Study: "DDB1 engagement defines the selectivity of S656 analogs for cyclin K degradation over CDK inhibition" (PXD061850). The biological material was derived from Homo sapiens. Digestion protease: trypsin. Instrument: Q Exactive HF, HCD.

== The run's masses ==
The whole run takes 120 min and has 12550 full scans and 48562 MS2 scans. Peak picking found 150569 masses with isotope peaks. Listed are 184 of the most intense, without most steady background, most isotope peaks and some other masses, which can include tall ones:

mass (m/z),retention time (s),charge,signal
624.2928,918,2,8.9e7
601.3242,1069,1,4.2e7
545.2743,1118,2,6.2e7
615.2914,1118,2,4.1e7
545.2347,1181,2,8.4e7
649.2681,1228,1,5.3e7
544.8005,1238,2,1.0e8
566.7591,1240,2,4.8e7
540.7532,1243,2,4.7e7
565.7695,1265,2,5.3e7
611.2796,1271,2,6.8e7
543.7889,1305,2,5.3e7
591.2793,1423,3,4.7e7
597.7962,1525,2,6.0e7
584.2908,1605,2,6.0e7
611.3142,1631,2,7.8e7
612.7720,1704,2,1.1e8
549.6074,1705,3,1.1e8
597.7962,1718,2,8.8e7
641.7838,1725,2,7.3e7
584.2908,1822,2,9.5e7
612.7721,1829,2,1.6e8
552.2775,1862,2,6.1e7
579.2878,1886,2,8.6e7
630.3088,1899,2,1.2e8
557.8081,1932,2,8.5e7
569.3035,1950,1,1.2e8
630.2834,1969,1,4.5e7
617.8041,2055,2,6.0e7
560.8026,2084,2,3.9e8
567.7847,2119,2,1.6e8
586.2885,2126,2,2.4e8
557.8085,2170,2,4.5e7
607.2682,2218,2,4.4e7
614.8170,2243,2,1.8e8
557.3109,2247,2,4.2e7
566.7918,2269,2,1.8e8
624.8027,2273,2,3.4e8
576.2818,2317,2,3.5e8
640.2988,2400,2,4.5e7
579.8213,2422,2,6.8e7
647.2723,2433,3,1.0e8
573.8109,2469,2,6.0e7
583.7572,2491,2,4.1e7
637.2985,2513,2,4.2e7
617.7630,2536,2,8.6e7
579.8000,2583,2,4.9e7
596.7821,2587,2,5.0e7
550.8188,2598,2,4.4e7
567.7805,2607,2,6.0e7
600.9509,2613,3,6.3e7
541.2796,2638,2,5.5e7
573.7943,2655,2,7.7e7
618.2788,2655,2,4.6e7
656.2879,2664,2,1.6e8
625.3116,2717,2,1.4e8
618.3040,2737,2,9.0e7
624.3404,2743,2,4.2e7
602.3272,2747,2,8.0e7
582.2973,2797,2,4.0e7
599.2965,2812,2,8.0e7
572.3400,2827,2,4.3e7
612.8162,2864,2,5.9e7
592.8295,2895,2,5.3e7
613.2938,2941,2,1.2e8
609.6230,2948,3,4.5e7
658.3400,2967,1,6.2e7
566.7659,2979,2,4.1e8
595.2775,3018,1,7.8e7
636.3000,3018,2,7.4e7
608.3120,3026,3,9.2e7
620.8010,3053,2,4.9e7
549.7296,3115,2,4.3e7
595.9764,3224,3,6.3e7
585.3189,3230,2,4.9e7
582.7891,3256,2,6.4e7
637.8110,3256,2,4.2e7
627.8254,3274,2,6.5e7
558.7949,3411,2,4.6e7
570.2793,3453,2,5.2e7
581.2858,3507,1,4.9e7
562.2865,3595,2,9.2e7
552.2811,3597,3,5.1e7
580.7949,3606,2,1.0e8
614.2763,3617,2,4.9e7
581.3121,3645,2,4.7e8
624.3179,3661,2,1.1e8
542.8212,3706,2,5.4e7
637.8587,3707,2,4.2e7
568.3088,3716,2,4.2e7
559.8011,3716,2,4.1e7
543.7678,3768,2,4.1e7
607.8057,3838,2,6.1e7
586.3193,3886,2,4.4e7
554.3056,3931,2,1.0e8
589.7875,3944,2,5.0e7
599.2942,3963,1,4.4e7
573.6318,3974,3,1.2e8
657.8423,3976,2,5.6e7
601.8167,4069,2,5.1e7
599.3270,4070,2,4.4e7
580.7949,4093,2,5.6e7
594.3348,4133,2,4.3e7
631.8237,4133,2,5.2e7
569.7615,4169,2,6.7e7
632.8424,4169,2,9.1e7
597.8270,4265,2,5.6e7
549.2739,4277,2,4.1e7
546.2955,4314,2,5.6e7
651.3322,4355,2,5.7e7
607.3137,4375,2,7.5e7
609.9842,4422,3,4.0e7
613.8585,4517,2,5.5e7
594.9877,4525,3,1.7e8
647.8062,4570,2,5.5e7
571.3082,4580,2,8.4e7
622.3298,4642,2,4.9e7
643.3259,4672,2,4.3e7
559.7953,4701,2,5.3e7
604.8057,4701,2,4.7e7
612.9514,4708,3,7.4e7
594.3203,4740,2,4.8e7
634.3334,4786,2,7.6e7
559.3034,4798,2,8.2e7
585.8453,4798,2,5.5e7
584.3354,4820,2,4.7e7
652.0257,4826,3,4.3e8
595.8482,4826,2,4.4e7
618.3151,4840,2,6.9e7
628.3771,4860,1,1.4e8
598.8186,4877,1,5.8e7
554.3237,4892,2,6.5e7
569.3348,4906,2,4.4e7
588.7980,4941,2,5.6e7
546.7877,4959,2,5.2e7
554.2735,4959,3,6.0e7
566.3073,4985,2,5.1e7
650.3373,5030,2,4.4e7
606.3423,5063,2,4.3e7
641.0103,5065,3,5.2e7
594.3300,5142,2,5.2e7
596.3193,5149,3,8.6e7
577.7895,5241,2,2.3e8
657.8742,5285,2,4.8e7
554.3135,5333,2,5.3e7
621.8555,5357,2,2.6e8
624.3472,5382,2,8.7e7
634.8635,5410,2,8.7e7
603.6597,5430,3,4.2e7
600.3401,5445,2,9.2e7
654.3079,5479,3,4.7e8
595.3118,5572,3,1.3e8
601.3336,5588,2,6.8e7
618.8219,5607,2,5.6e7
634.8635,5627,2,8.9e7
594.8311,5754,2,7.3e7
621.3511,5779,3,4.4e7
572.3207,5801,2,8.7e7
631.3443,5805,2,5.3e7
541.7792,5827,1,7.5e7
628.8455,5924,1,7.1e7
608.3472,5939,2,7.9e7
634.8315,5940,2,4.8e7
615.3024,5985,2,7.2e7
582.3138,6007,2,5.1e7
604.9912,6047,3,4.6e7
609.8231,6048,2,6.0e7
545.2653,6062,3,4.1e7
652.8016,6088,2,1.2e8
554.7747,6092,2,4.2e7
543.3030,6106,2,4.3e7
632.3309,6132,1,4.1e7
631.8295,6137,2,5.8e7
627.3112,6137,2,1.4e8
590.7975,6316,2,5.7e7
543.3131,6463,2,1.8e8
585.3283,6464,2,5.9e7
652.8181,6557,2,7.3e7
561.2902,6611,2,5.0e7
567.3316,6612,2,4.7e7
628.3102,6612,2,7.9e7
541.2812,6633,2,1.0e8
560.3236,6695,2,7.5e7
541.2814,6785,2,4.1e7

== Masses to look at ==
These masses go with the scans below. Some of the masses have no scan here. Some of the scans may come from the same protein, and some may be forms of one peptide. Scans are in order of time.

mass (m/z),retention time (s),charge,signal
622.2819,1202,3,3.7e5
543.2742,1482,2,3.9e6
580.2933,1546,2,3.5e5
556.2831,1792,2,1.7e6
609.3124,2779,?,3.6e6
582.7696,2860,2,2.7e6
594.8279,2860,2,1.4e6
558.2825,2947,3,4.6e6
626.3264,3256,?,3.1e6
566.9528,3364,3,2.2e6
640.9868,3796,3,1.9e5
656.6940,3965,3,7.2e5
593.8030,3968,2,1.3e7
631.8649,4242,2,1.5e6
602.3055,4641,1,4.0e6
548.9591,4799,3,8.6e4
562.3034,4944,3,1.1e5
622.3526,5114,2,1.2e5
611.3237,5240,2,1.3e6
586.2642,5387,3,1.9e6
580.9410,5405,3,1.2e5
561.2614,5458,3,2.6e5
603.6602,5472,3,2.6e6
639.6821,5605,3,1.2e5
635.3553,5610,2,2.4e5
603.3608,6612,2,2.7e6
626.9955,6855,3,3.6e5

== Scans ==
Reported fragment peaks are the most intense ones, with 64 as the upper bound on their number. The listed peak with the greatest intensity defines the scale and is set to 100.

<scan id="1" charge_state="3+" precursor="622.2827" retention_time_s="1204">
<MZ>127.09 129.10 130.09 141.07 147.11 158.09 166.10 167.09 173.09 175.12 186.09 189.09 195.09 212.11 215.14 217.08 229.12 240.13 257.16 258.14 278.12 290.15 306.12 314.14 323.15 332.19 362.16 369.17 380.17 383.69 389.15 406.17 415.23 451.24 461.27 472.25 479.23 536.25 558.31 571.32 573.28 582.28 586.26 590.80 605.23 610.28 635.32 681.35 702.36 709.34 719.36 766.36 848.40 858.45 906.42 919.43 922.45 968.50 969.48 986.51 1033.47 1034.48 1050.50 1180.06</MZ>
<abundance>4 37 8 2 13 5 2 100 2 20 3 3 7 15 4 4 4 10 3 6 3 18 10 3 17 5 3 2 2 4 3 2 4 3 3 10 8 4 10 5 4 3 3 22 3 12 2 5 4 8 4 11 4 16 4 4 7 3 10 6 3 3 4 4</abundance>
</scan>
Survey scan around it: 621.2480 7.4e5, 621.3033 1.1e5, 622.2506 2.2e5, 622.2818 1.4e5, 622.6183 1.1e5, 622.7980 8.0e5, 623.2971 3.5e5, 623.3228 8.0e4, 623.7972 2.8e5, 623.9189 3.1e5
Peak assignments:
147.11: y1 +K
167.09: y3++ +GE
461.27: y4 +K
719.36: y6 +EE
848.40: y7 +E
919.43: y8 +A
258.14: b2 +EK
129.10: y1-H2O
130.09: y1-NH3
240.13: b2-H2O
369.17: b3-H2O
Candidate sequences:
- EKEISDDEAEEEKGEK, very likely

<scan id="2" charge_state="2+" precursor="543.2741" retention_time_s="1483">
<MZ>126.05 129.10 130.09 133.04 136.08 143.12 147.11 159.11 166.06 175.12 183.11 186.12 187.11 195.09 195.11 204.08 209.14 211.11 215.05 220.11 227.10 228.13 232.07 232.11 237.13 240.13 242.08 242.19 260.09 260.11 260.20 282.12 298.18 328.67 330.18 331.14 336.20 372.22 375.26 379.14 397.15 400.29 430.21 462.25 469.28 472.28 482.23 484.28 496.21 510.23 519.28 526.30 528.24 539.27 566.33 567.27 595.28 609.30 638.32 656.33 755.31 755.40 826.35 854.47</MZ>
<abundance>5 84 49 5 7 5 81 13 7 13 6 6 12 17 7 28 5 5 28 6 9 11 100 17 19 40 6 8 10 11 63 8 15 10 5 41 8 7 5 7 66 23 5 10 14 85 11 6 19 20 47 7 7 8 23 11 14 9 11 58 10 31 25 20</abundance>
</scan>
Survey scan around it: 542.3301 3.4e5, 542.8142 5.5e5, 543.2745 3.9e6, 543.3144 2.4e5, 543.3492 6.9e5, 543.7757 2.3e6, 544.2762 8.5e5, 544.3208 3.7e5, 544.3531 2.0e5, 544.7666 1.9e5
Peak assignments:
147.11: y1 +K
260.20: y2 +L
462.25: y4 +SD
519.28: y5 +G
656.33: y6 +H
328.67: y6++
755.40: y7 +V
854.47: y8 +V
232.07: b2 +AC[Carbamidomethyl]
331.14: b3 +V
430.21: b4 +V
567.27: b5 +H
826.35: b8 +GSD
129.10: y1-H2O
130.09: y1-NH3
242.19: y2-H2O
638.32: y6-H2O
204.08: a2
539.27: a5
195.09: internal HG
209.14: internal VH-CO
232.11: internal C[Carbamidomethyl]V-CO
237.13: internal VH
242.08: internal GSD-H2O
260.09: internal GSD
260.11: internal C[Carbamidomethyl]V
282.12: internal HGS
336.20: internal VVH
397.15: internal HGSD
133.04: imm(C(cam))
Candidate sequences:
- AC[Carbamidomethyl]VVHGSDLK, near certain

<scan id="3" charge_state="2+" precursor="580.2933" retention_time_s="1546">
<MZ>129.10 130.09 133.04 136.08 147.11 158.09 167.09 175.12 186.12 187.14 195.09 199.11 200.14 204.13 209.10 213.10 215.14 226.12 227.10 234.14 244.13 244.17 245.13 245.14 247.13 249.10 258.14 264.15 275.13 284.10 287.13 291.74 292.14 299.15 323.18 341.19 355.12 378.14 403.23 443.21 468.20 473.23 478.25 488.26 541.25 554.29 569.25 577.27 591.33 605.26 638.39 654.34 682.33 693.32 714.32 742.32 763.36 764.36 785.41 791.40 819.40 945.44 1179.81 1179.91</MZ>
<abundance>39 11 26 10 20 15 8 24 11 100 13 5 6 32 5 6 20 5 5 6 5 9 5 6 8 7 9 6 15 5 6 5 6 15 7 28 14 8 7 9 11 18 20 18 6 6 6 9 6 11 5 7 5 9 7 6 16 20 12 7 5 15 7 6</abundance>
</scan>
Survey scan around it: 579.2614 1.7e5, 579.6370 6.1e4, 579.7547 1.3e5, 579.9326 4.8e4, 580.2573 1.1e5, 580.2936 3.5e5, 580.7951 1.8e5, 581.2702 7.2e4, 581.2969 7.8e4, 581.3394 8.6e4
Peak assignments:
147.11: y1 +K
204.13: y2 +G
341.19: y3 +H
478.25: y4 +H
591.33: y5 +L
785.41: y7 +GH
945.44: y8 +C[Carbamidomethyl]
473.23: y8++
215.14: b2 +TL
569.25: b5 +C[Carbamidomethyl]GH
682.33: b6 +L
819.40: b7 +H
129.10: y1-H2O
130.09: y1-NH3
186.12: y2-H2O
323.18: y3-H2O
187.14: a2
541.25: a5
654.34: a6
791.40: a7
355.12: internal C[Carbamidomethyl]GH
468.20: internal LC[Carbamidomethyl]GH
133.04: imm(C(cam))
Candidate sequences:
- TLC[Carbamidomethyl]GHLHHGK, near certain

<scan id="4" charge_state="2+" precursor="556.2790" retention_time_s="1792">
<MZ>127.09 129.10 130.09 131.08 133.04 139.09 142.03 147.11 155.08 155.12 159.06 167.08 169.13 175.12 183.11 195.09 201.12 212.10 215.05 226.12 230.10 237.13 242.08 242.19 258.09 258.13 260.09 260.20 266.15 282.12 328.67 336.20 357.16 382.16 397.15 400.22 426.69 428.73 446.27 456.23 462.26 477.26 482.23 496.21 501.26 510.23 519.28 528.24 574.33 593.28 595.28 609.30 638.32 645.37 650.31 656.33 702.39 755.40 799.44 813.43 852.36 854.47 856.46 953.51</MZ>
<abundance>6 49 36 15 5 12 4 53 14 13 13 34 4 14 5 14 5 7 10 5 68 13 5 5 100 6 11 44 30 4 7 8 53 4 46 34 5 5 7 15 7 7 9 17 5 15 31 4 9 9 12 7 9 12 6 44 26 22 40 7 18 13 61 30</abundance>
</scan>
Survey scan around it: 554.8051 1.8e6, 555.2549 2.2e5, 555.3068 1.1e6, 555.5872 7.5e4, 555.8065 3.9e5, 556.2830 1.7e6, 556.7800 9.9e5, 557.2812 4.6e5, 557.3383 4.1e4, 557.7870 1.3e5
Relative to scan 2, the neutral mass is about 26.01 Da heavier. Recurring here: that scan's y1, y2, y4, y5, y6, y6++, y7 and y8. Shifted by that mass: that scan's b2 to 258.09, b3 to 357.16, b4 to 456.23, b5 to 593.28, b8 to 852.36.
Peak assignments:
147.11: y1 +K
260.20: y2 +L
462.26: y4 +SD
519.28: y5 +G
656.33: y6 +H
328.67: y6++
755.40: y7 +V
854.47: y8 +V
258.09: b2 +[Delta:H(2)C(2)]-AC[Carbamidomethyl]
357.16: b3 +V
456.23: b4 +V
593.28: b5 +H
650.31: b6 +G
852.36: b8 +SD
426.69: b8++
129.10: y1-H2O
130.09: y1-NH3
242.19: y2-H2O
501.26: y5-H2O
638.32: y6-H2O
230.10: a2
195.09: internal HG
237.13: internal VH
242.08: internal GSD-H2O
260.09: internal GSD
282.12: internal HGS
336.20: internal VVH
397.15: internal HGSD
133.04: imm(C(cam))
Candidate sequences:
- [Delta:H(2)C(2)]-AC[Carbamidomethyl]VVHGSDLK, very likely

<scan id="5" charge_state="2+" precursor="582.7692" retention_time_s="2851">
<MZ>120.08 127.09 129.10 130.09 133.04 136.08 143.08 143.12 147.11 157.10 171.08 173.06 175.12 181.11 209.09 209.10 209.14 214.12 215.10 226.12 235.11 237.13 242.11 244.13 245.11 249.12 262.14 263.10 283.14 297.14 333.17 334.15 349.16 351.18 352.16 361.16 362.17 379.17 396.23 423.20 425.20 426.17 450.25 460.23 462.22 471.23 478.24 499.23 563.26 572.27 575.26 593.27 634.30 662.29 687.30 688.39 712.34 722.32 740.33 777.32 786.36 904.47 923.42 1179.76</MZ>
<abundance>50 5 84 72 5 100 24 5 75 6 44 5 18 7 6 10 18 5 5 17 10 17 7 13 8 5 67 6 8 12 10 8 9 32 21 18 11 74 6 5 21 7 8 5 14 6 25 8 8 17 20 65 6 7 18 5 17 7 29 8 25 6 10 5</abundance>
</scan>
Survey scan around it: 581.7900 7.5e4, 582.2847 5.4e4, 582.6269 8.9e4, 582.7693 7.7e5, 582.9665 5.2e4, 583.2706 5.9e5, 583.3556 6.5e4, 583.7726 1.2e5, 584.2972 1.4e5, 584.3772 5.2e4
Peak assignments:
147.11: y1 +K
262.14: y2 +D
425.20: y3 +Y
572.27: y4 +F
687.30: y5 +D
786.36: y6 +V
923.42: y7 +H
462.22: y7++
171.08: b2 +[Delta:H(2)C(2)]-SG
242.11: b3 +A
379.17: b4 +H
478.24: b5 +V
593.27: b6 +D
297.14: b6++
740.33: b7 +F
129.10: y1-H2O
130.09: y1-NH3
244.13: y2-H2O
245.11: y2-NH3
361.16: b4-H2O
460.23: b5-H2O
575.26: b6-H2O
722.32: b7-H2O
143.08: a2
214.12: a3
351.18: a4
450.25: a5
712.34: a7
181.11: internal AH-CO
209.10: internal AH
209.14: internal HV-CO
215.10: internal VD
235.11: internal DF-CO
237.13: internal HV
263.10: internal DF
352.16: internal HVD
362.17: internal VDF
423.20: internal AHVD
426.17: internal DFY
499.23: internal HVDF
120.08: imm(F)
136.08: imm(Y)
Candidate sequences:
- [Delta:H(2)C(2)]-SGAHVDFYDK, very likely

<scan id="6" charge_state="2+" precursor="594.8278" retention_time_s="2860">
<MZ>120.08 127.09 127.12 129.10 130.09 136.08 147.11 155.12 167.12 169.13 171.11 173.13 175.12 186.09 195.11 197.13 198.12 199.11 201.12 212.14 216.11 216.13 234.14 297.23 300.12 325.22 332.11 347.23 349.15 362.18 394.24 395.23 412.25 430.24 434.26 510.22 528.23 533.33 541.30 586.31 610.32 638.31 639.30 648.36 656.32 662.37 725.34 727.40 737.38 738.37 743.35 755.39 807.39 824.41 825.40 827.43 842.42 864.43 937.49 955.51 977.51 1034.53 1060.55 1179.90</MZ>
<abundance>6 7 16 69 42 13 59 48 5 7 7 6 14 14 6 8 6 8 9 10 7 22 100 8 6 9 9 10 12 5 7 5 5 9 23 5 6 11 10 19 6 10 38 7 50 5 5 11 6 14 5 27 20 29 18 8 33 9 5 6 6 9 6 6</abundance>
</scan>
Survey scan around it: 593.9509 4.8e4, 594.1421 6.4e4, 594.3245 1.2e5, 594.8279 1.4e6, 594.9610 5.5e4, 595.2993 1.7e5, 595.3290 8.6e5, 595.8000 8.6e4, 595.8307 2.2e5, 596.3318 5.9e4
Peak assignments:
147.11: y1 +K
234.14: y2 +S
347.23: y3 +I
434.26: y4 +S
533.33: y5 +V
648.36: y6 +D
864.43: y8 +SE
977.51: y9 +L
1034.53: y10 +G
155.12: b1 +[Delta:H(2)C(2)]-K
212.14: b2 +G
325.22: b3 +L
412.25: b4 +S
541.30: b5 +E
656.32: b6 +D
755.39: b7 +V
842.42: b8 +S
955.51: b9 +I
129.10: y1-H2O
130.09: y1-NH3
216.13: y2-H2O
195.11: b2-NH3
394.24: b4-H2O
395.23: b4-NH3
638.31: b6-H2O
639.30: b6-NH3
737.38: b7-H2O
738.37: b7-NH3
824.41: b8-H2O
825.40: b8-NH3
937.49: b9-H2O
127.12: a1
297.23: a3
727.40: a7
586.31: p-NH3++
171.11: internal GL
173.13: internal LS-CO
201.12: internal LS
332.11: internal SED
Candidate sequences:
- [Delta:H(2)C(2)]-KGLSEDVSISK, very likely

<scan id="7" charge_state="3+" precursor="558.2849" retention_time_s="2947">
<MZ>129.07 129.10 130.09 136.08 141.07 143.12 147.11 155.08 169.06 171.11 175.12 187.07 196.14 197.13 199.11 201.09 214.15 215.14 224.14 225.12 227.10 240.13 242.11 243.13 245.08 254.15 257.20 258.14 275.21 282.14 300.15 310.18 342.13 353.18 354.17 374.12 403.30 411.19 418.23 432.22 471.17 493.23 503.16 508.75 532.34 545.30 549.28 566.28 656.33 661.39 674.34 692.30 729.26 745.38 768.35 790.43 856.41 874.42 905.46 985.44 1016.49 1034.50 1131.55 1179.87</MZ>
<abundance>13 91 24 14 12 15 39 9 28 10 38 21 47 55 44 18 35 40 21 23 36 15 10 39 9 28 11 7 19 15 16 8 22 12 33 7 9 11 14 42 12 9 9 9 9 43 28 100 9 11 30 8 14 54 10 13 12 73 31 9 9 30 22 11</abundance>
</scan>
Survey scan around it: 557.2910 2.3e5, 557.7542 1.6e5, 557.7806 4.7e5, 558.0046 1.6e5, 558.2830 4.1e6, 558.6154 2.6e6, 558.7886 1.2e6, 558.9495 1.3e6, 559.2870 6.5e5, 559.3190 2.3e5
Peak assignments:
147.11: y1 +K
275.21: y2 +K
403.30: y3 +K
532.34: y4 +E
661.39: y5 +E
790.43: y6 +E
905.46: y7 +D
1034.50: y8 +E
1131.55: y9 +P
566.28: y9++
187.07: b2 +EG
300.15: b3 +L
129.10: y1-H2O
130.09: y1-NH3
257.20: y2-H2O
1016.49: y8-H2O
508.75: y8-H2O++
169.06: b2-H2O
282.14: b3-H2O
411.19: b4-H2O
342.13: internal PED
374.12: internal EDE
471.17: internal PEDE
503.16: internal EDEE
729.26: internal PEDEEE
Candidate sequences:
- EGLELPEDEEEKKK, very likely

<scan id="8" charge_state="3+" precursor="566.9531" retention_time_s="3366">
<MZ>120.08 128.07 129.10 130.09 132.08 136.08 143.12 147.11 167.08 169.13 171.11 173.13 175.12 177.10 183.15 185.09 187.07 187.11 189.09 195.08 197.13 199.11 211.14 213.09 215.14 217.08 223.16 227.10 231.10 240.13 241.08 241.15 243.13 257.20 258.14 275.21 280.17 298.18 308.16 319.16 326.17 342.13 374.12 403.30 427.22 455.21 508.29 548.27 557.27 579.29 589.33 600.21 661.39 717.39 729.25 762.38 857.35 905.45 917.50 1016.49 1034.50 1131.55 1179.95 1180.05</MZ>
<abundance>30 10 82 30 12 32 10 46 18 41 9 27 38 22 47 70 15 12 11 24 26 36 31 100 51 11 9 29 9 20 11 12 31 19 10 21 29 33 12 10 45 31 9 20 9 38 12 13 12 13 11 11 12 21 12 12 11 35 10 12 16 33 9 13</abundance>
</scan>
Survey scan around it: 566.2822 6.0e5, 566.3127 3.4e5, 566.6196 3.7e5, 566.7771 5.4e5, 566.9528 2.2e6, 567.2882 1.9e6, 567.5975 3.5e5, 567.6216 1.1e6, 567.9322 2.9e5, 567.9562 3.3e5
Compared with scan 7, this peptide measures about 26.00 Da heavier. Shared peaks include that scan's y1, y2, y3, y5, y7, y8 and y9.
Peak assignments:
147.11: y1 +K
275.21: y2 +K
403.30: y3 +K
661.39: y5 +EE
905.45: y7 +DE
1034.50: y8 +E
1131.55: y9 +P
213.09: b2 +[Delta:H(2)C(2)]-EG
326.17: b3 +L
455.21: b4 +E
129.10: y1-H2O
130.09: y1-NH3
257.20: y2-H2O
1016.49: y8-H2O
557.27: y9-H2O++
195.08: b2-H2O
308.16: b3-H2O
128.07: a1
185.09: a2
298.18: a3
427.22: a4
342.13: internal PED
374.12: internal EDE
600.21: internal PEDEE
729.25: internal PEDEEE
Candidate sequences:
- [Delta:H(2)C(2)]-EGLELPEDEEEKKK, very likely

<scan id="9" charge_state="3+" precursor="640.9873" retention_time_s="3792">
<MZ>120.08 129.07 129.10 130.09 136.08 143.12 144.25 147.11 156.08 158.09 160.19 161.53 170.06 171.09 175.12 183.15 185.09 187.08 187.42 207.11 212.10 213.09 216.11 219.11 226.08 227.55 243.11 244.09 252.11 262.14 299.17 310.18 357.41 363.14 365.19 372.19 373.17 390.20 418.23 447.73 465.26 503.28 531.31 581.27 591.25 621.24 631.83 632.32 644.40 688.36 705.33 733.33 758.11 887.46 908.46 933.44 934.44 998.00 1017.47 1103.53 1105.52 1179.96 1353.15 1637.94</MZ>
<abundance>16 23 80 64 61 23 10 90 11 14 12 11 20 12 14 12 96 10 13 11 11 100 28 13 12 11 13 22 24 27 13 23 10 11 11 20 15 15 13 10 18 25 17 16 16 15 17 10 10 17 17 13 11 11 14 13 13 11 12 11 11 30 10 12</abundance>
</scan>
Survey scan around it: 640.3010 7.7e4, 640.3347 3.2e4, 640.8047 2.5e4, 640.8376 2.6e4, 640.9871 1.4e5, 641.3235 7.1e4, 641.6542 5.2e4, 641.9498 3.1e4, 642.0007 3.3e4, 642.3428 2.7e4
Peak assignments:
147.11: y1 +K
262.14: y2 +D
390.20: y3 +Q
503.28: y4 +L
688.36: y6 +NA
887.46: y8 +AQ
1103.53: y10 +DT
213.09: b2 +[Delta:H(2)C(2)]-AD
705.33: b6
933.44: b8 +LD
1105.52: b10 +TA
129.10: y1-H2O
130.09: y1-NH3
372.19: y3-H2O
373.17: y3-NH3
185.09: a2
243.11: internal QN
244.09: internal QD
252.11: internal NH
299.17: internal NAL
365.19: internal NHL
934.44: b8 isotope
Candidate sequences:
- [Delta:H(2)C(2)]-ADLQNHLDTAQNALQDK, very likely

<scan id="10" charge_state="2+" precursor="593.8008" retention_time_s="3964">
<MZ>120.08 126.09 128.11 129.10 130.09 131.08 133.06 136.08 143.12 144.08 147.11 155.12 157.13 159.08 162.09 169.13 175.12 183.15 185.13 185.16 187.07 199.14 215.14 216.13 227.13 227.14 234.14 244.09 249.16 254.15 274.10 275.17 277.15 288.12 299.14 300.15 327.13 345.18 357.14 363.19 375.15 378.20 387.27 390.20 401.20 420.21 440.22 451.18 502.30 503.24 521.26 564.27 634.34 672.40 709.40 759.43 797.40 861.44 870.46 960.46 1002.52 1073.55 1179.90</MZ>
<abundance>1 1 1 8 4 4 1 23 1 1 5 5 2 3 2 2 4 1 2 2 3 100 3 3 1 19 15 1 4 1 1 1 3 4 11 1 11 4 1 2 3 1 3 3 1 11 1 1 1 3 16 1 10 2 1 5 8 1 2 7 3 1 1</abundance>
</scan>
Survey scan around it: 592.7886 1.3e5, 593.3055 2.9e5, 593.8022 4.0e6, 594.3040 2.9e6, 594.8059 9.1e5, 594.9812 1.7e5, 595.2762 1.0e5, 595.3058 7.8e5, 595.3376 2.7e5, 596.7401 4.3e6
Peak assignments:
147.11: y1 +K
234.14: y2 +S
363.19: y3 +E
420.21: y4 +G
521.26: y5 +T
634.34: y6 +I
797.40: y7 +Y
960.46: y8 +Y
1073.55: y9 +I
227.14: b2 +[Delta:H(2)C(2)]-SI
390.20: b3 +Y
129.10: y1-H2O
130.09: y1-NH3
216.13: y2-H2O
345.18: y3-H2O
503.24: y5-H2O
199.14: a2
131.08: internal TG-CO
159.08: internal TG
187.07: internal GE
215.14: internal IT
249.16: internal IY-CO
274.10: internal GES
277.15: internal IY
288.12: internal TGE
299.14: internal YY-CO
327.13: internal YY
375.15: internal TGES
378.20: internal YIT
401.20: internal ITGE
440.22: internal IYY
136.08: imm(Y)
Candidate sequences:
- [Delta:H(2)C(2)]-SIYYITGESK, very likely

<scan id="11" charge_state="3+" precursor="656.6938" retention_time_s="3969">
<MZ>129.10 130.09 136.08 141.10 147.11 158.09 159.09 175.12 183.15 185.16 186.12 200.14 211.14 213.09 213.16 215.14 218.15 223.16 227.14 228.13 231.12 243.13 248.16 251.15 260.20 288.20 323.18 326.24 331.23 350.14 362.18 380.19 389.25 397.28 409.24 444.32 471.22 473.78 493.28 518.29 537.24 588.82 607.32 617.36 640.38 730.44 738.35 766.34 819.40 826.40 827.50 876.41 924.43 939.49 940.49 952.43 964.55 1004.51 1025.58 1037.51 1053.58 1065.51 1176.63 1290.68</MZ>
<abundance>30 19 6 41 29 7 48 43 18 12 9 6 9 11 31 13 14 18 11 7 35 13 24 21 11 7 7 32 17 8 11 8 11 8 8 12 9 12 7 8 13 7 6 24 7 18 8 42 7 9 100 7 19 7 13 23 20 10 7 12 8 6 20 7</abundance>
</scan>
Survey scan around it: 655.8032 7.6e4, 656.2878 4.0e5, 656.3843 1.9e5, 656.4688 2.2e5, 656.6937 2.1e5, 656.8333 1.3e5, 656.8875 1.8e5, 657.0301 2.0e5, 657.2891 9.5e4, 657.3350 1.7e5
Peak assignments:
175.12: y1 +R
288.20: y2 +L
389.25: y3 +T
518.29: y4 +E
617.36: y5 +V
730.44: y6 +I
827.50: y7 +P
964.55: y8 +H
1176.63: y10 +PD
588.82: y10++
1290.68: y11 +N
186.12: b1 +[Carbamidomethyl]-K
323.18: b2 +H
1004.51: b8
158.09: y1-NH3
473.78: y8-H2O++
350.14: internal PDH
362.18: internal HLE-H2O
380.19: internal HLE
493.28: internal HLEI
Candidate sequences:
- [Carbamidomethyl]-KHLEINPDHPIVETLR, toss-up
- KH[Carbamidomethyl]LEINPDHPIVETLR, long shot

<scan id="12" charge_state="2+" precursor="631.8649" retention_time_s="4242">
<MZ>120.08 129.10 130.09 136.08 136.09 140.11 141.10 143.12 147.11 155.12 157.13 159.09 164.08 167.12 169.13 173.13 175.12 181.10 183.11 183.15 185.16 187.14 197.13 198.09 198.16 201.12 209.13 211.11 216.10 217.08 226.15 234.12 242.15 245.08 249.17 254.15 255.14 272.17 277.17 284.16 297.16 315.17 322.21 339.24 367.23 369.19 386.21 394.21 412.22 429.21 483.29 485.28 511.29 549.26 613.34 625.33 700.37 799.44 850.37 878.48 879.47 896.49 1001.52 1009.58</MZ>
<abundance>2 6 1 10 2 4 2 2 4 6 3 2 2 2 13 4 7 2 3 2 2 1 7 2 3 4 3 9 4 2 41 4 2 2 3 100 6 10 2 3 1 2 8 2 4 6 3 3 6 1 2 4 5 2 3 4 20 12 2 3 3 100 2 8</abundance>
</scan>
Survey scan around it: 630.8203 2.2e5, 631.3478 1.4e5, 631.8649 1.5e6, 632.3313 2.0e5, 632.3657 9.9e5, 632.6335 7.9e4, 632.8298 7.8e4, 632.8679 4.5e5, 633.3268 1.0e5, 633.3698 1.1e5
Peak assignments:
175.12: y1 +R
272.17: y2 +P
386.21: y3 +N
485.28: y4 +V
613.34: y5 +Q
700.37: y6 +S
799.44: y7 +V
896.49: y8 +P
1009.58: y9 +I
140.11: b1 +[Delta:H(2)C(2)]-L
254.15: b2 +N
367.23: b3 +I
255.14: y2-NH3
369.19: y3-NH3
878.48: y8-H2O
879.47: y8-NH3
226.15: a2
339.24: a3
169.13: internal PV-CO
197.13: internal PV
198.09: internal SQ-H2O
216.10: internal SQ
284.16: internal PVS
297.16: internal VSQ-H2O
315.17: internal VSQ
412.22: internal PVSQ
429.21: internal SQVN
511.29: internal PVSQV
625.33: internal PVSQVN
Candidate sequences:
- [Delta:H(2)C(2)]-LNIPVSQVNPR, very likely

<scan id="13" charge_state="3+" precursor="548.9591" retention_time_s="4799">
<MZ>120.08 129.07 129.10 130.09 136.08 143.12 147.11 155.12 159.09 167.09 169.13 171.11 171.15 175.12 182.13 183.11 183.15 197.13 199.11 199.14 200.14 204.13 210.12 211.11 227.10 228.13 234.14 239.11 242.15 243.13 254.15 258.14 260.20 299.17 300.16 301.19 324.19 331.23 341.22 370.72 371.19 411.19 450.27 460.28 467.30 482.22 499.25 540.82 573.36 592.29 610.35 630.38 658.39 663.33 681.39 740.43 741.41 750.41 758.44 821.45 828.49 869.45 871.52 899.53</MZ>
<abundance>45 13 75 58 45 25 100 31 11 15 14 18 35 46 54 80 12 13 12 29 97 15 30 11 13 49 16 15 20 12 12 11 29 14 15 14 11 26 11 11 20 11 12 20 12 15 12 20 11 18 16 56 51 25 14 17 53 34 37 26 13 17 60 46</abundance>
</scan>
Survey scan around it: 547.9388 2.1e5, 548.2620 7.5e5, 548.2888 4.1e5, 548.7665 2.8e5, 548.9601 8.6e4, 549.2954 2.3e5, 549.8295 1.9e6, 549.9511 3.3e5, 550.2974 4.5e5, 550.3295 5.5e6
Peak assignments:
147.11: y1 +K
234.14: y2 +S
592.29: y6
663.33: y7 +A
155.12: b1 +[Delta:H(2)C(2)]-K
610.35: b6
681.39: b7 +A
869.45: b9 +MG
129.10: y1-H2O
130.09: y1-NH3
Candidate sequences:
- [Delta:H(2)C(2)]-KADIGVAMGIAGSDVSK, long shot

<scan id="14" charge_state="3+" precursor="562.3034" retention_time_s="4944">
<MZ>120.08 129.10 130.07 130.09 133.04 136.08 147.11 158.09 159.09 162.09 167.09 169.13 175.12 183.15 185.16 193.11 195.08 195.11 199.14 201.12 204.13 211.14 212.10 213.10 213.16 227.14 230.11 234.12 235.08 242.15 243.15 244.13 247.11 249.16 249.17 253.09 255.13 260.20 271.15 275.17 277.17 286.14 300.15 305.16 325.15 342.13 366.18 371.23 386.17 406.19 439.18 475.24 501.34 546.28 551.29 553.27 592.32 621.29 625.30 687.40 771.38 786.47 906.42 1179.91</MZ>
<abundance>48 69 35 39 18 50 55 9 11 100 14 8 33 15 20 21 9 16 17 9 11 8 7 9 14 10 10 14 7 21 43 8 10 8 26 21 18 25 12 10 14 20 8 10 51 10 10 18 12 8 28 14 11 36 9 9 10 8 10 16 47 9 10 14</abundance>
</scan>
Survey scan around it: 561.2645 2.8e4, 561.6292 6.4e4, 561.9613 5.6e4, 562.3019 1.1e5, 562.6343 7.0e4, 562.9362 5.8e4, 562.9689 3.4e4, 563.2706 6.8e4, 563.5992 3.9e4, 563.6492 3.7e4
Peak assignments:
147.11: y1 +K
260.20: y2 +L
501.34: y4 +LQ
687.40: y6 +AD
786.47: y7 +V
271.15: b2 +[Delta:H(2)C(2)]-LM
386.17: b3 +D
771.38: b6 +KEQ
129.10: y1-H2O
130.09: y1-NH3
371.23: y3-NH3
625.30: b5-H2O
243.15: a2
286.14: internal VAD
300.15: internal ADL
Candidate sequences:
- [Delta:H(2)C(2)]-LMDKEQQVADLQLK, very likely

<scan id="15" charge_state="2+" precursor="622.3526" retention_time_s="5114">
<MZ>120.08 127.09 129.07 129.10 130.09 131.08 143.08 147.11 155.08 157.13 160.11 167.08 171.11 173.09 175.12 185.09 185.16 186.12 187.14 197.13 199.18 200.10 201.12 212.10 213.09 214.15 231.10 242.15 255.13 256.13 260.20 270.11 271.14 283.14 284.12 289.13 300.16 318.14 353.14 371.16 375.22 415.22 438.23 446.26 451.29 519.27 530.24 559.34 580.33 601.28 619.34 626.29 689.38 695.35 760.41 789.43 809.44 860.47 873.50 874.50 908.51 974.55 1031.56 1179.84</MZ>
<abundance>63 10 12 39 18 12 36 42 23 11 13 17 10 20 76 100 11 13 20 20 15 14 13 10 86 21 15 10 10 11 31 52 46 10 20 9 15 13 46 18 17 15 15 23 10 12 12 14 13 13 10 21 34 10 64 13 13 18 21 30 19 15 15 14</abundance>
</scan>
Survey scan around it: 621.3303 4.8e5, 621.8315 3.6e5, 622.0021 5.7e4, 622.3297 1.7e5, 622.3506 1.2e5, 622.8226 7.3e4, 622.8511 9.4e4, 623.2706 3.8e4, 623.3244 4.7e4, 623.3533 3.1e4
Peak assignments:
147.11: y1 +K
260.20: y2 +I
375.22: y3 +D
446.26: y4 +A
559.34: y5 +I
789.43: y7 +TE
860.47: y8 +A
143.08: b2 +AA
271.14: b3 +Q
129.10: y1-H2O
130.09: y1-NH3
438.23: b5-NH3
Candidate sequences:
- AAQLATEIADIK, very likely

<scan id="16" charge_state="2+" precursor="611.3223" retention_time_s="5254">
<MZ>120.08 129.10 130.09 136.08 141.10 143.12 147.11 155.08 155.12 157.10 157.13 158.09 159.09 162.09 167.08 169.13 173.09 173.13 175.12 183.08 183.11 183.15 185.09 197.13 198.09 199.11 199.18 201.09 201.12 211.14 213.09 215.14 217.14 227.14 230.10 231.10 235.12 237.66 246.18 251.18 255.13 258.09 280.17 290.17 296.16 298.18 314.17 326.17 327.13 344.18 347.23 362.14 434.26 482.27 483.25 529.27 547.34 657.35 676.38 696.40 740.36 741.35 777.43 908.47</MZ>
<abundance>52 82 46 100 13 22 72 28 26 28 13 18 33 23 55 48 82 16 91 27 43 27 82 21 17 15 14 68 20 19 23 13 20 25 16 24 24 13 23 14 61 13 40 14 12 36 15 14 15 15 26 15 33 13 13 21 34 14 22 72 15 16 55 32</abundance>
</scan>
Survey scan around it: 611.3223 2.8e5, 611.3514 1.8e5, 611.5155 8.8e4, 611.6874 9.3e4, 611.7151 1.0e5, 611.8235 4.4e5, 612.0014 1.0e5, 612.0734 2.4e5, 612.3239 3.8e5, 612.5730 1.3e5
Peak assignments:
147.11: y1 +K
246.18: y2 +V
347.23: y3 +T
434.26: y4 +S
547.34: y5 +L
676.38: y6 +E
777.43: y7 +T
908.47: y8 +M
201.09: b2 +EA
314.17: b3 +L
129.10: y1-H2O
130.09: y1-NH3
183.08: b2-H2O
296.16: b3-H2O
173.09: a2
326.17: internal TEL-H2O
344.18: internal TEL
362.14: internal MTE
Candidate sequences:
- EALMTELSTVK, near certain

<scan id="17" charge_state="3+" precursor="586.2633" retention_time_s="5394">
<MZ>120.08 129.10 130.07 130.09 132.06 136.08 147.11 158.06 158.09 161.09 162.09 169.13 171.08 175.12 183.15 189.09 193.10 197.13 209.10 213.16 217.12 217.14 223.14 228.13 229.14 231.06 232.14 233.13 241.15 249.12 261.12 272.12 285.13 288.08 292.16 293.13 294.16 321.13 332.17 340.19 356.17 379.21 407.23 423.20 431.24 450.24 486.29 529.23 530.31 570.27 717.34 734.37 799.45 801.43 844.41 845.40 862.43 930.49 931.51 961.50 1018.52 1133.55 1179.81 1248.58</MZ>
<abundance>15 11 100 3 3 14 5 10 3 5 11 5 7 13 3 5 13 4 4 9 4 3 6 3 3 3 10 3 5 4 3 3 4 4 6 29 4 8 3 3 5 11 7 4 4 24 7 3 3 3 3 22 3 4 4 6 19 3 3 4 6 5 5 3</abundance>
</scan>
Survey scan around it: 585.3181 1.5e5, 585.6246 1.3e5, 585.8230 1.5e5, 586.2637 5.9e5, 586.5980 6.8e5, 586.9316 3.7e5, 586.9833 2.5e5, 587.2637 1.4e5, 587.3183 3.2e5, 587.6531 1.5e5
Peak assignments:
175.12: y1 +R
232.14: y2 +G
379.21: y3 +F
450.24: y4 +A
294.16: y5++ +H
734.37: y6 +F
862.43: y7 +Q
961.50: y8 +V
1018.52: y9 +G
1133.55: y10 +D
1248.58: y11 +D
158.06: b1 +[Delta:H(2)C(2)]-M
321.13: b2 +Y
158.09: y1-NH3
570.27: y5-NH3
717.34: y6-NH3
845.40: y7-NH3
423.20: y7-NH3++
130.07: a1
293.13: a2
161.09: internal ST-CO
171.08: internal ST-H2O
189.09: internal ST
209.10: internal HA
228.13: internal VQ
231.06: internal DD
272.12: internal DGV
285.13: internal FH
288.08: internal DDG
356.17: internal FHA
120.08: imm(F)
136.08: imm(Y)
Candidate sequences:
- [Delta:H(2)C(2)]-MYSTDDGVQFHAFGR, very likely

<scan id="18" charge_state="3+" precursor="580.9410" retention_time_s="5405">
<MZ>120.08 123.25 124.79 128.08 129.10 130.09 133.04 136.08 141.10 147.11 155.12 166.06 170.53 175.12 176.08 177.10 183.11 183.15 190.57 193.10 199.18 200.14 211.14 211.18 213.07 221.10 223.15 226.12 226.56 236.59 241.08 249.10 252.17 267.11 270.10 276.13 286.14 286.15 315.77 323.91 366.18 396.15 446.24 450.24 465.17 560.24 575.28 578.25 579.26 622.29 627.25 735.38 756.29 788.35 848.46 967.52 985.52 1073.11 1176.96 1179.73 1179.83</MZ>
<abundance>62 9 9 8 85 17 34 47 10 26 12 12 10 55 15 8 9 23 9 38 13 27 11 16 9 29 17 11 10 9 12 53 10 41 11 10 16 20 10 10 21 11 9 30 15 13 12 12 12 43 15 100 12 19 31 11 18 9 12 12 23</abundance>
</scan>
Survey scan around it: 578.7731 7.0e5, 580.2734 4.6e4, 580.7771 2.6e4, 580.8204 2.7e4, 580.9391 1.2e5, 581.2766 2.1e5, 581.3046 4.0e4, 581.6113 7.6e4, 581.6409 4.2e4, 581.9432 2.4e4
Peak assignments:
175.12: y1 +R
450.24: y3 +FQ
622.29: y5 +GD
735.38: y6 +L
848.46: y7 +I
985.52: y8 +H
267.11: b2 +EH
396.15: b3 +E
756.29: b6 +SLC[Carbamidomethyl]
286.15: y2-NH3
249.10: b2-H2O
465.17: b4-H2O
578.25: b5-H2O
276.13: internal FQ
286.14: internal LGD
120.08: imm(F)
133.04: imm(C(cam))
Candidate sequences:
- EHESLC[Carbamidomethyl]HILGDFQR, near certain

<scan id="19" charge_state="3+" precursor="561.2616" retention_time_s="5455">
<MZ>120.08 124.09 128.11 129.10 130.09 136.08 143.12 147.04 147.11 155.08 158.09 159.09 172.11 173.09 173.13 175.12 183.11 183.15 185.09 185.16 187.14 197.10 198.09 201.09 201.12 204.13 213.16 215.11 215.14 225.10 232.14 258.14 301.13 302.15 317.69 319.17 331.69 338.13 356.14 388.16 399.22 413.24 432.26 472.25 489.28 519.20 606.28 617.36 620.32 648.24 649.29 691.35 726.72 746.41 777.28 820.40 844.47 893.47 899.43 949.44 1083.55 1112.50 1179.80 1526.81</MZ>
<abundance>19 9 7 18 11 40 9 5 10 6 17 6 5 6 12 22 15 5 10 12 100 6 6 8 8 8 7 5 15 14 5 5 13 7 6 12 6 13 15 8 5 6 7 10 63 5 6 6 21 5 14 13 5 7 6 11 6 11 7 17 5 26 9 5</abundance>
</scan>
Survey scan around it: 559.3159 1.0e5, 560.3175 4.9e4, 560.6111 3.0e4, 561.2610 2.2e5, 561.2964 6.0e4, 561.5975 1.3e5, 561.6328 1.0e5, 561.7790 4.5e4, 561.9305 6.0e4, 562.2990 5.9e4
Peak assignments:
175.12: y1 +R
232.14: y2 +G
319.17: y3 +S
432.26: y4 +L
489.28: y5 +G
620.32: y6 +M
691.35: y7 +A
820.40: y8 +E
949.44: y9 +E
1112.50: y10 +Y
215.14: b2 +TL
158.09: y1-NH3
215.11: y2-NH3
302.15: y3-NH3
472.25: y5-NH3
187.14: a2
173.09: internal EA-CO
173.13: internal LS-CO
183.11: internal LS-H2O
197.10: internal SH-CO
201.09: internal EA
201.12: internal LS
225.10: internal SH
258.14: internal GLS
301.13: internal HY
338.13: internal MSH-H2O
356.14: internal MSH
388.16: internal SHY
519.20: internal MSHY
136.08: imm(Y)
Candidate sequences:
- TLMSHYEEAMGLSGR, near certain

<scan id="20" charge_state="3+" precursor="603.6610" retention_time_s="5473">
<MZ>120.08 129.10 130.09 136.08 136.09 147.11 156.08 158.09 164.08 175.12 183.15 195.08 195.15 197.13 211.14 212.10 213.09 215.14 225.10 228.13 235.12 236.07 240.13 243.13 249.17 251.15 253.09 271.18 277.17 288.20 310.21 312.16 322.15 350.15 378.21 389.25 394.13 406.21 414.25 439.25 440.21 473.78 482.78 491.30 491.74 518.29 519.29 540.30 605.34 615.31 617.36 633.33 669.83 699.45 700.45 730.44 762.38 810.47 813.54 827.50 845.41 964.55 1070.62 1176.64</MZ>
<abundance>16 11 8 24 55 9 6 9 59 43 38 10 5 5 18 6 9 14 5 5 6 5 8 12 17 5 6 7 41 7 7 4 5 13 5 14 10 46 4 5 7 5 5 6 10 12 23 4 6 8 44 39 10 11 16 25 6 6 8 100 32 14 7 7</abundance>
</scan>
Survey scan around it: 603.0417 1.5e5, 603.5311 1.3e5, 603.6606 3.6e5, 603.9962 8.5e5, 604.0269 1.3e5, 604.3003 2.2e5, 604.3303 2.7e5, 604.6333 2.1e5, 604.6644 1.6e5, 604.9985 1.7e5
Peak assignments:
175.12: y1 +R
288.20: y2 +L
389.25: y3 +T
518.29: y4 +E
617.36: y5 +V
730.44: y6 +I
827.50: y7 +P
414.25: y7++
964.55: y8 +H
482.78: y8++
1176.64: y10 +PD
164.08: b1 +[Delta:H(2)C(2)]-H
277.17: b2 +L
406.21: b3 +E
519.29: b4 +I
633.33: b5 +N
845.41: b7 +PD
491.74: b8++ +H
158.09: y1-NH3
271.18: y2-NH3
810.47: y7-NH3
473.78: y8-H2O++
136.09: a1
249.17: a2
378.21: a3
491.30: a4
605.34: a5
183.15: internal PI-CO
197.13: internal TL-H2O
211.14: internal PI
212.10: internal NP
213.09: internal PD
215.14: internal TL
225.10: internal DH-CO
228.13: internal IN
235.12: internal HP
243.13: internal LE
253.09: internal DH
310.21: internal PIV
350.15: internal PDH
439.25: internal PIVE
440.21: internal INPD
540.30: internal PIVET
Candidate sequences:
- [Delta:H(2)C(2)]-HLEINPDHPIVETLR, very likely

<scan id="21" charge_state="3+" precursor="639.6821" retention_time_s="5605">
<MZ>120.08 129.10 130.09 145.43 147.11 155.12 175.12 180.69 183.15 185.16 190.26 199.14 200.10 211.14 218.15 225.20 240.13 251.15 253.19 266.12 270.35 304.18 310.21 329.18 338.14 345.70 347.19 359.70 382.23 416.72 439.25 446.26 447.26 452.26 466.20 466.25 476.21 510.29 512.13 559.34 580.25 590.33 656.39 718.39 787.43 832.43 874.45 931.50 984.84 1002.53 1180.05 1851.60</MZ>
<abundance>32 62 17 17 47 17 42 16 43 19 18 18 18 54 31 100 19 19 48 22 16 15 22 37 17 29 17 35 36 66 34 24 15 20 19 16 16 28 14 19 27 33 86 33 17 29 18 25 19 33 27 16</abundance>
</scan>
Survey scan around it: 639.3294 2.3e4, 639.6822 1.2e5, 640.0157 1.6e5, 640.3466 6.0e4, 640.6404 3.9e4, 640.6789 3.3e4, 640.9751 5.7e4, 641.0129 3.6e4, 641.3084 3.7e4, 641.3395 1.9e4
Peak assignments:
147.11: y1 +K
218.15: y2 +A
347.19: y3 +E
446.26: y4 +V
559.34: y5 +L
656.39: y6 +P
787.43: y7 +M
253.19: b2 +[Delta:H(2)C(2)]-IL
382.23: b3 +E
590.33: b5 +AH
718.39: b6 +Q
359.70: b6++
832.43: b7 +N
416.72: b7++
931.50: b8 +V
466.25: b8++
1002.53: b9 +A
129.10: y1-H2O
130.09: y1-NH3
329.18: y3-H2O
225.20: a2
183.15: internal PL-CO
200.10: internal AQ
211.14: internal PL
266.12: internal HQ
310.21: internal PLV
338.14: internal EAH
439.25: internal PLVE
466.20: internal EAHQ
510.29: internal PLVEA
Candidate sequences:
- [Delta:H(2)C(2)]-ILEAHQNVAQMPLVEAK, very likely

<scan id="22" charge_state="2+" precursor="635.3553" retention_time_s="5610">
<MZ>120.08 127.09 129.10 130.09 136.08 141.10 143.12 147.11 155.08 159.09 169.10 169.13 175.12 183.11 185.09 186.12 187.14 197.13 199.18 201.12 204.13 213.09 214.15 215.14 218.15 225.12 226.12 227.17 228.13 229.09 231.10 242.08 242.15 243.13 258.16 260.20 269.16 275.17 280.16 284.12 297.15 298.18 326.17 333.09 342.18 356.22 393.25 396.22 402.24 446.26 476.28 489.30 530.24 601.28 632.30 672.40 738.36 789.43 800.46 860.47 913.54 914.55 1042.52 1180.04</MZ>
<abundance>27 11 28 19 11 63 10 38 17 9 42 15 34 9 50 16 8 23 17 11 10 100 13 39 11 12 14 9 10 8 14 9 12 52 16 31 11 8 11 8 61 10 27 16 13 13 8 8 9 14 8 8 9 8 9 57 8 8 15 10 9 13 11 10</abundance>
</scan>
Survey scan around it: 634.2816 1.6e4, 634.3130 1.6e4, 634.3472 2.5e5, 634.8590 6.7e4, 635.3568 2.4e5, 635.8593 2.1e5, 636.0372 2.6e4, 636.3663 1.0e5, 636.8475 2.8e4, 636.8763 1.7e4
Compared with scan 15, this peptide measures about 26.01 Da heavier. Recurring here: that scan's y1, y2, y4, y7 and y8.
Peak assignments:
147.11: y1 +K
260.20: y2 +I
446.26: y4 +AD
789.43: y7 +TEI
860.47: y8 +A
169.10: b2 +[Delta:H(2)C(2)]-AA
297.15: b3 +Q
129.10: y1-H2O
130.09: y1-NH3
141.10: a2
269.16: a3
Candidate sequences:
- [Delta:H(2)C(2)]-AAQLATEIADIK, very likely

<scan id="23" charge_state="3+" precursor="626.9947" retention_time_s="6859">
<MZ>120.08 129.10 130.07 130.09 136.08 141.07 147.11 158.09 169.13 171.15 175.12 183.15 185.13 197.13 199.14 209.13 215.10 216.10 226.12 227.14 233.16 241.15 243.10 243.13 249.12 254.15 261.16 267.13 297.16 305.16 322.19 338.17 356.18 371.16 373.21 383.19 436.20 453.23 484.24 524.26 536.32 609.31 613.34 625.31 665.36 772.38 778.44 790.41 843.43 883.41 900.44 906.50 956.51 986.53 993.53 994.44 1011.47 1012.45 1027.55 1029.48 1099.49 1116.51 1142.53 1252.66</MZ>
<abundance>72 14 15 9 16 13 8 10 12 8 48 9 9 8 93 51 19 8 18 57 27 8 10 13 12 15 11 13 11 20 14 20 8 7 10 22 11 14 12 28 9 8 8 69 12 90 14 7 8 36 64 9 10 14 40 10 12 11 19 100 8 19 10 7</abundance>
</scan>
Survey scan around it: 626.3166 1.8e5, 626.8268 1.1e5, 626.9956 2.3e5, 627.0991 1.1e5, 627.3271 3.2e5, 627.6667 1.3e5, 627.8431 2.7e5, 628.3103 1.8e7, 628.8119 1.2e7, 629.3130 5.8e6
Peak assignments:
175.12: y1 +R
613.34: y5
843.43: y7 +ET
956.51: y8 +L
1027.55: y9 +A
1252.66: y11 +PQ
141.07: b2 +[Delta:H(2)C(2)]-GG
254.15: b3 +L
383.19: b4 +E
158.09: y1-NH3
Candidate sequences:
- [Delta:H(2)C(2)]-GGLEMLPQALETHLTSR, toss-up

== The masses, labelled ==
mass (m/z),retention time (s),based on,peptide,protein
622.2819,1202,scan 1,EKEISDDEAEEEKGEK,HSP90AB1
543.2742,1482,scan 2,AC[Carbamidomethyl]VVHGSDLK,ATP1A1 (or a close relative)
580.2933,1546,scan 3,TLC[Carbamidomethyl]GHLHHGK,EFTUD2
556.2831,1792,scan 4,[Delta:H(2)C(2)]-AC[Carbamidomethyl]VVHGSDLK,ATP1A1 (or a close relative)
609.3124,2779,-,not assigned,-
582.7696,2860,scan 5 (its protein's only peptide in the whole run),[Delta:H(2)C(2)]-SGAHVDFYDK,SPR (rests on one peptide)
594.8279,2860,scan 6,[Delta:H(2)C(2)]-KGLSEDVSISK,EFTUD2
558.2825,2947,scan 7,EGLELPEDEEEKKK,HSP90AB1 (or a close relative)
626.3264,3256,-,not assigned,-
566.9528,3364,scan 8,[Delta:H(2)C(2)]-EGLELPEDEEEKKK,HSP90AB1 (or a close relative)
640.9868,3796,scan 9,[Delta:H(2)C(2)]-ADLQNHLDTAQNALQDK,EEA1
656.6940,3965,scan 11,[Carbamidomethyl]-KHLEINPDHPIVETLR (only a guess),"HSP90AB1, if the peptide is right"
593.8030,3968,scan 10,[Delta:H(2)C(2)]-SIYYITGESK,HSP90AB1 (or a close relative)
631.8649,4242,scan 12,[Delta:H(2)C(2)]-LNIPVSQVNPR,ATP1A1 (or a close relative)
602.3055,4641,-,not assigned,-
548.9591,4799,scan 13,[Delta:H(2)C(2)]-KADIGVAMGIAGSDVSK (only a guess),"ATP1A1 (or a close relative), if the peptide is right"
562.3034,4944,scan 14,[Delta:H(2)C(2)]-LMDKEQQVADLQLK,EEA1
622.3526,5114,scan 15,AAQLATEIADIK,EEA1
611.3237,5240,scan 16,EALMTELSTVK,EEA1
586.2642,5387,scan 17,[Delta:H(2)C(2)]-MYSTDDGVQFHAFGR,EFTUD2
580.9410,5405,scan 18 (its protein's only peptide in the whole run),EHESLC[Carbamidomethyl]HILGDFQR,DNA2 (rests on one peptide)
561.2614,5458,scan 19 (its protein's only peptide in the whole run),TLMSHYEEAMGLSGR,NFATC2IP (rests on one peptide)
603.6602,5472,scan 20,[Delta:H(2)C(2)]-HLEINPDHPIVETLR,HSP90AB1
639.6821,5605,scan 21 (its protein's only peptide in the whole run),[Delta:H(2)C(2)]-ILEAHQNVAQMPLVEAK,FERMT1 (rests on one peptide)
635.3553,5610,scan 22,[Delta:H(2)C(2)]-AAQLATEIADIK,EEA1
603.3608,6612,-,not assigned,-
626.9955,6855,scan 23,[Delta:H(2)C(2)]-GGLEMLPQALETHLTSR (only a guess),"PPOX, if the peptide is right"

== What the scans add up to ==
- Scans 1, 7, 8, 10 and 20: 4 peptides of Heat shock protein HSP 90-beta (HSP90AB1, P08238). These scans cover residues 222-237, 482-491, 539-552 and 625-639 of its 724 residues. 2 of the peptides could also come from a close relative. Scan 11 may belong here too.
- Scans 2, 4 and 12: 2 peptides of Sodium/potassium-transporting ATPase subunit alpha-1 (ATP1A1, P05023). These scans cover residues 648-658 and 662-671 of its 1023 residues. Each could also come from a close relative. Scan 13 may belong here too.
- Scans 3, 6 and 17: 3 peptides of 116 kDa U5 small nuclear ribonucleoprotein component (EFTUD2, Q15029). These scans cover residues 133-142, 481-495 and 941-951 of its 972 residues.
- Scans 9, 14, 15, 16 and 22: 4 peptides of Early endosome antigen 1 (EEA1, Q15075). These scans cover residues 165-176, 448-461, 663-679 and 849-859 of its 1411 residues.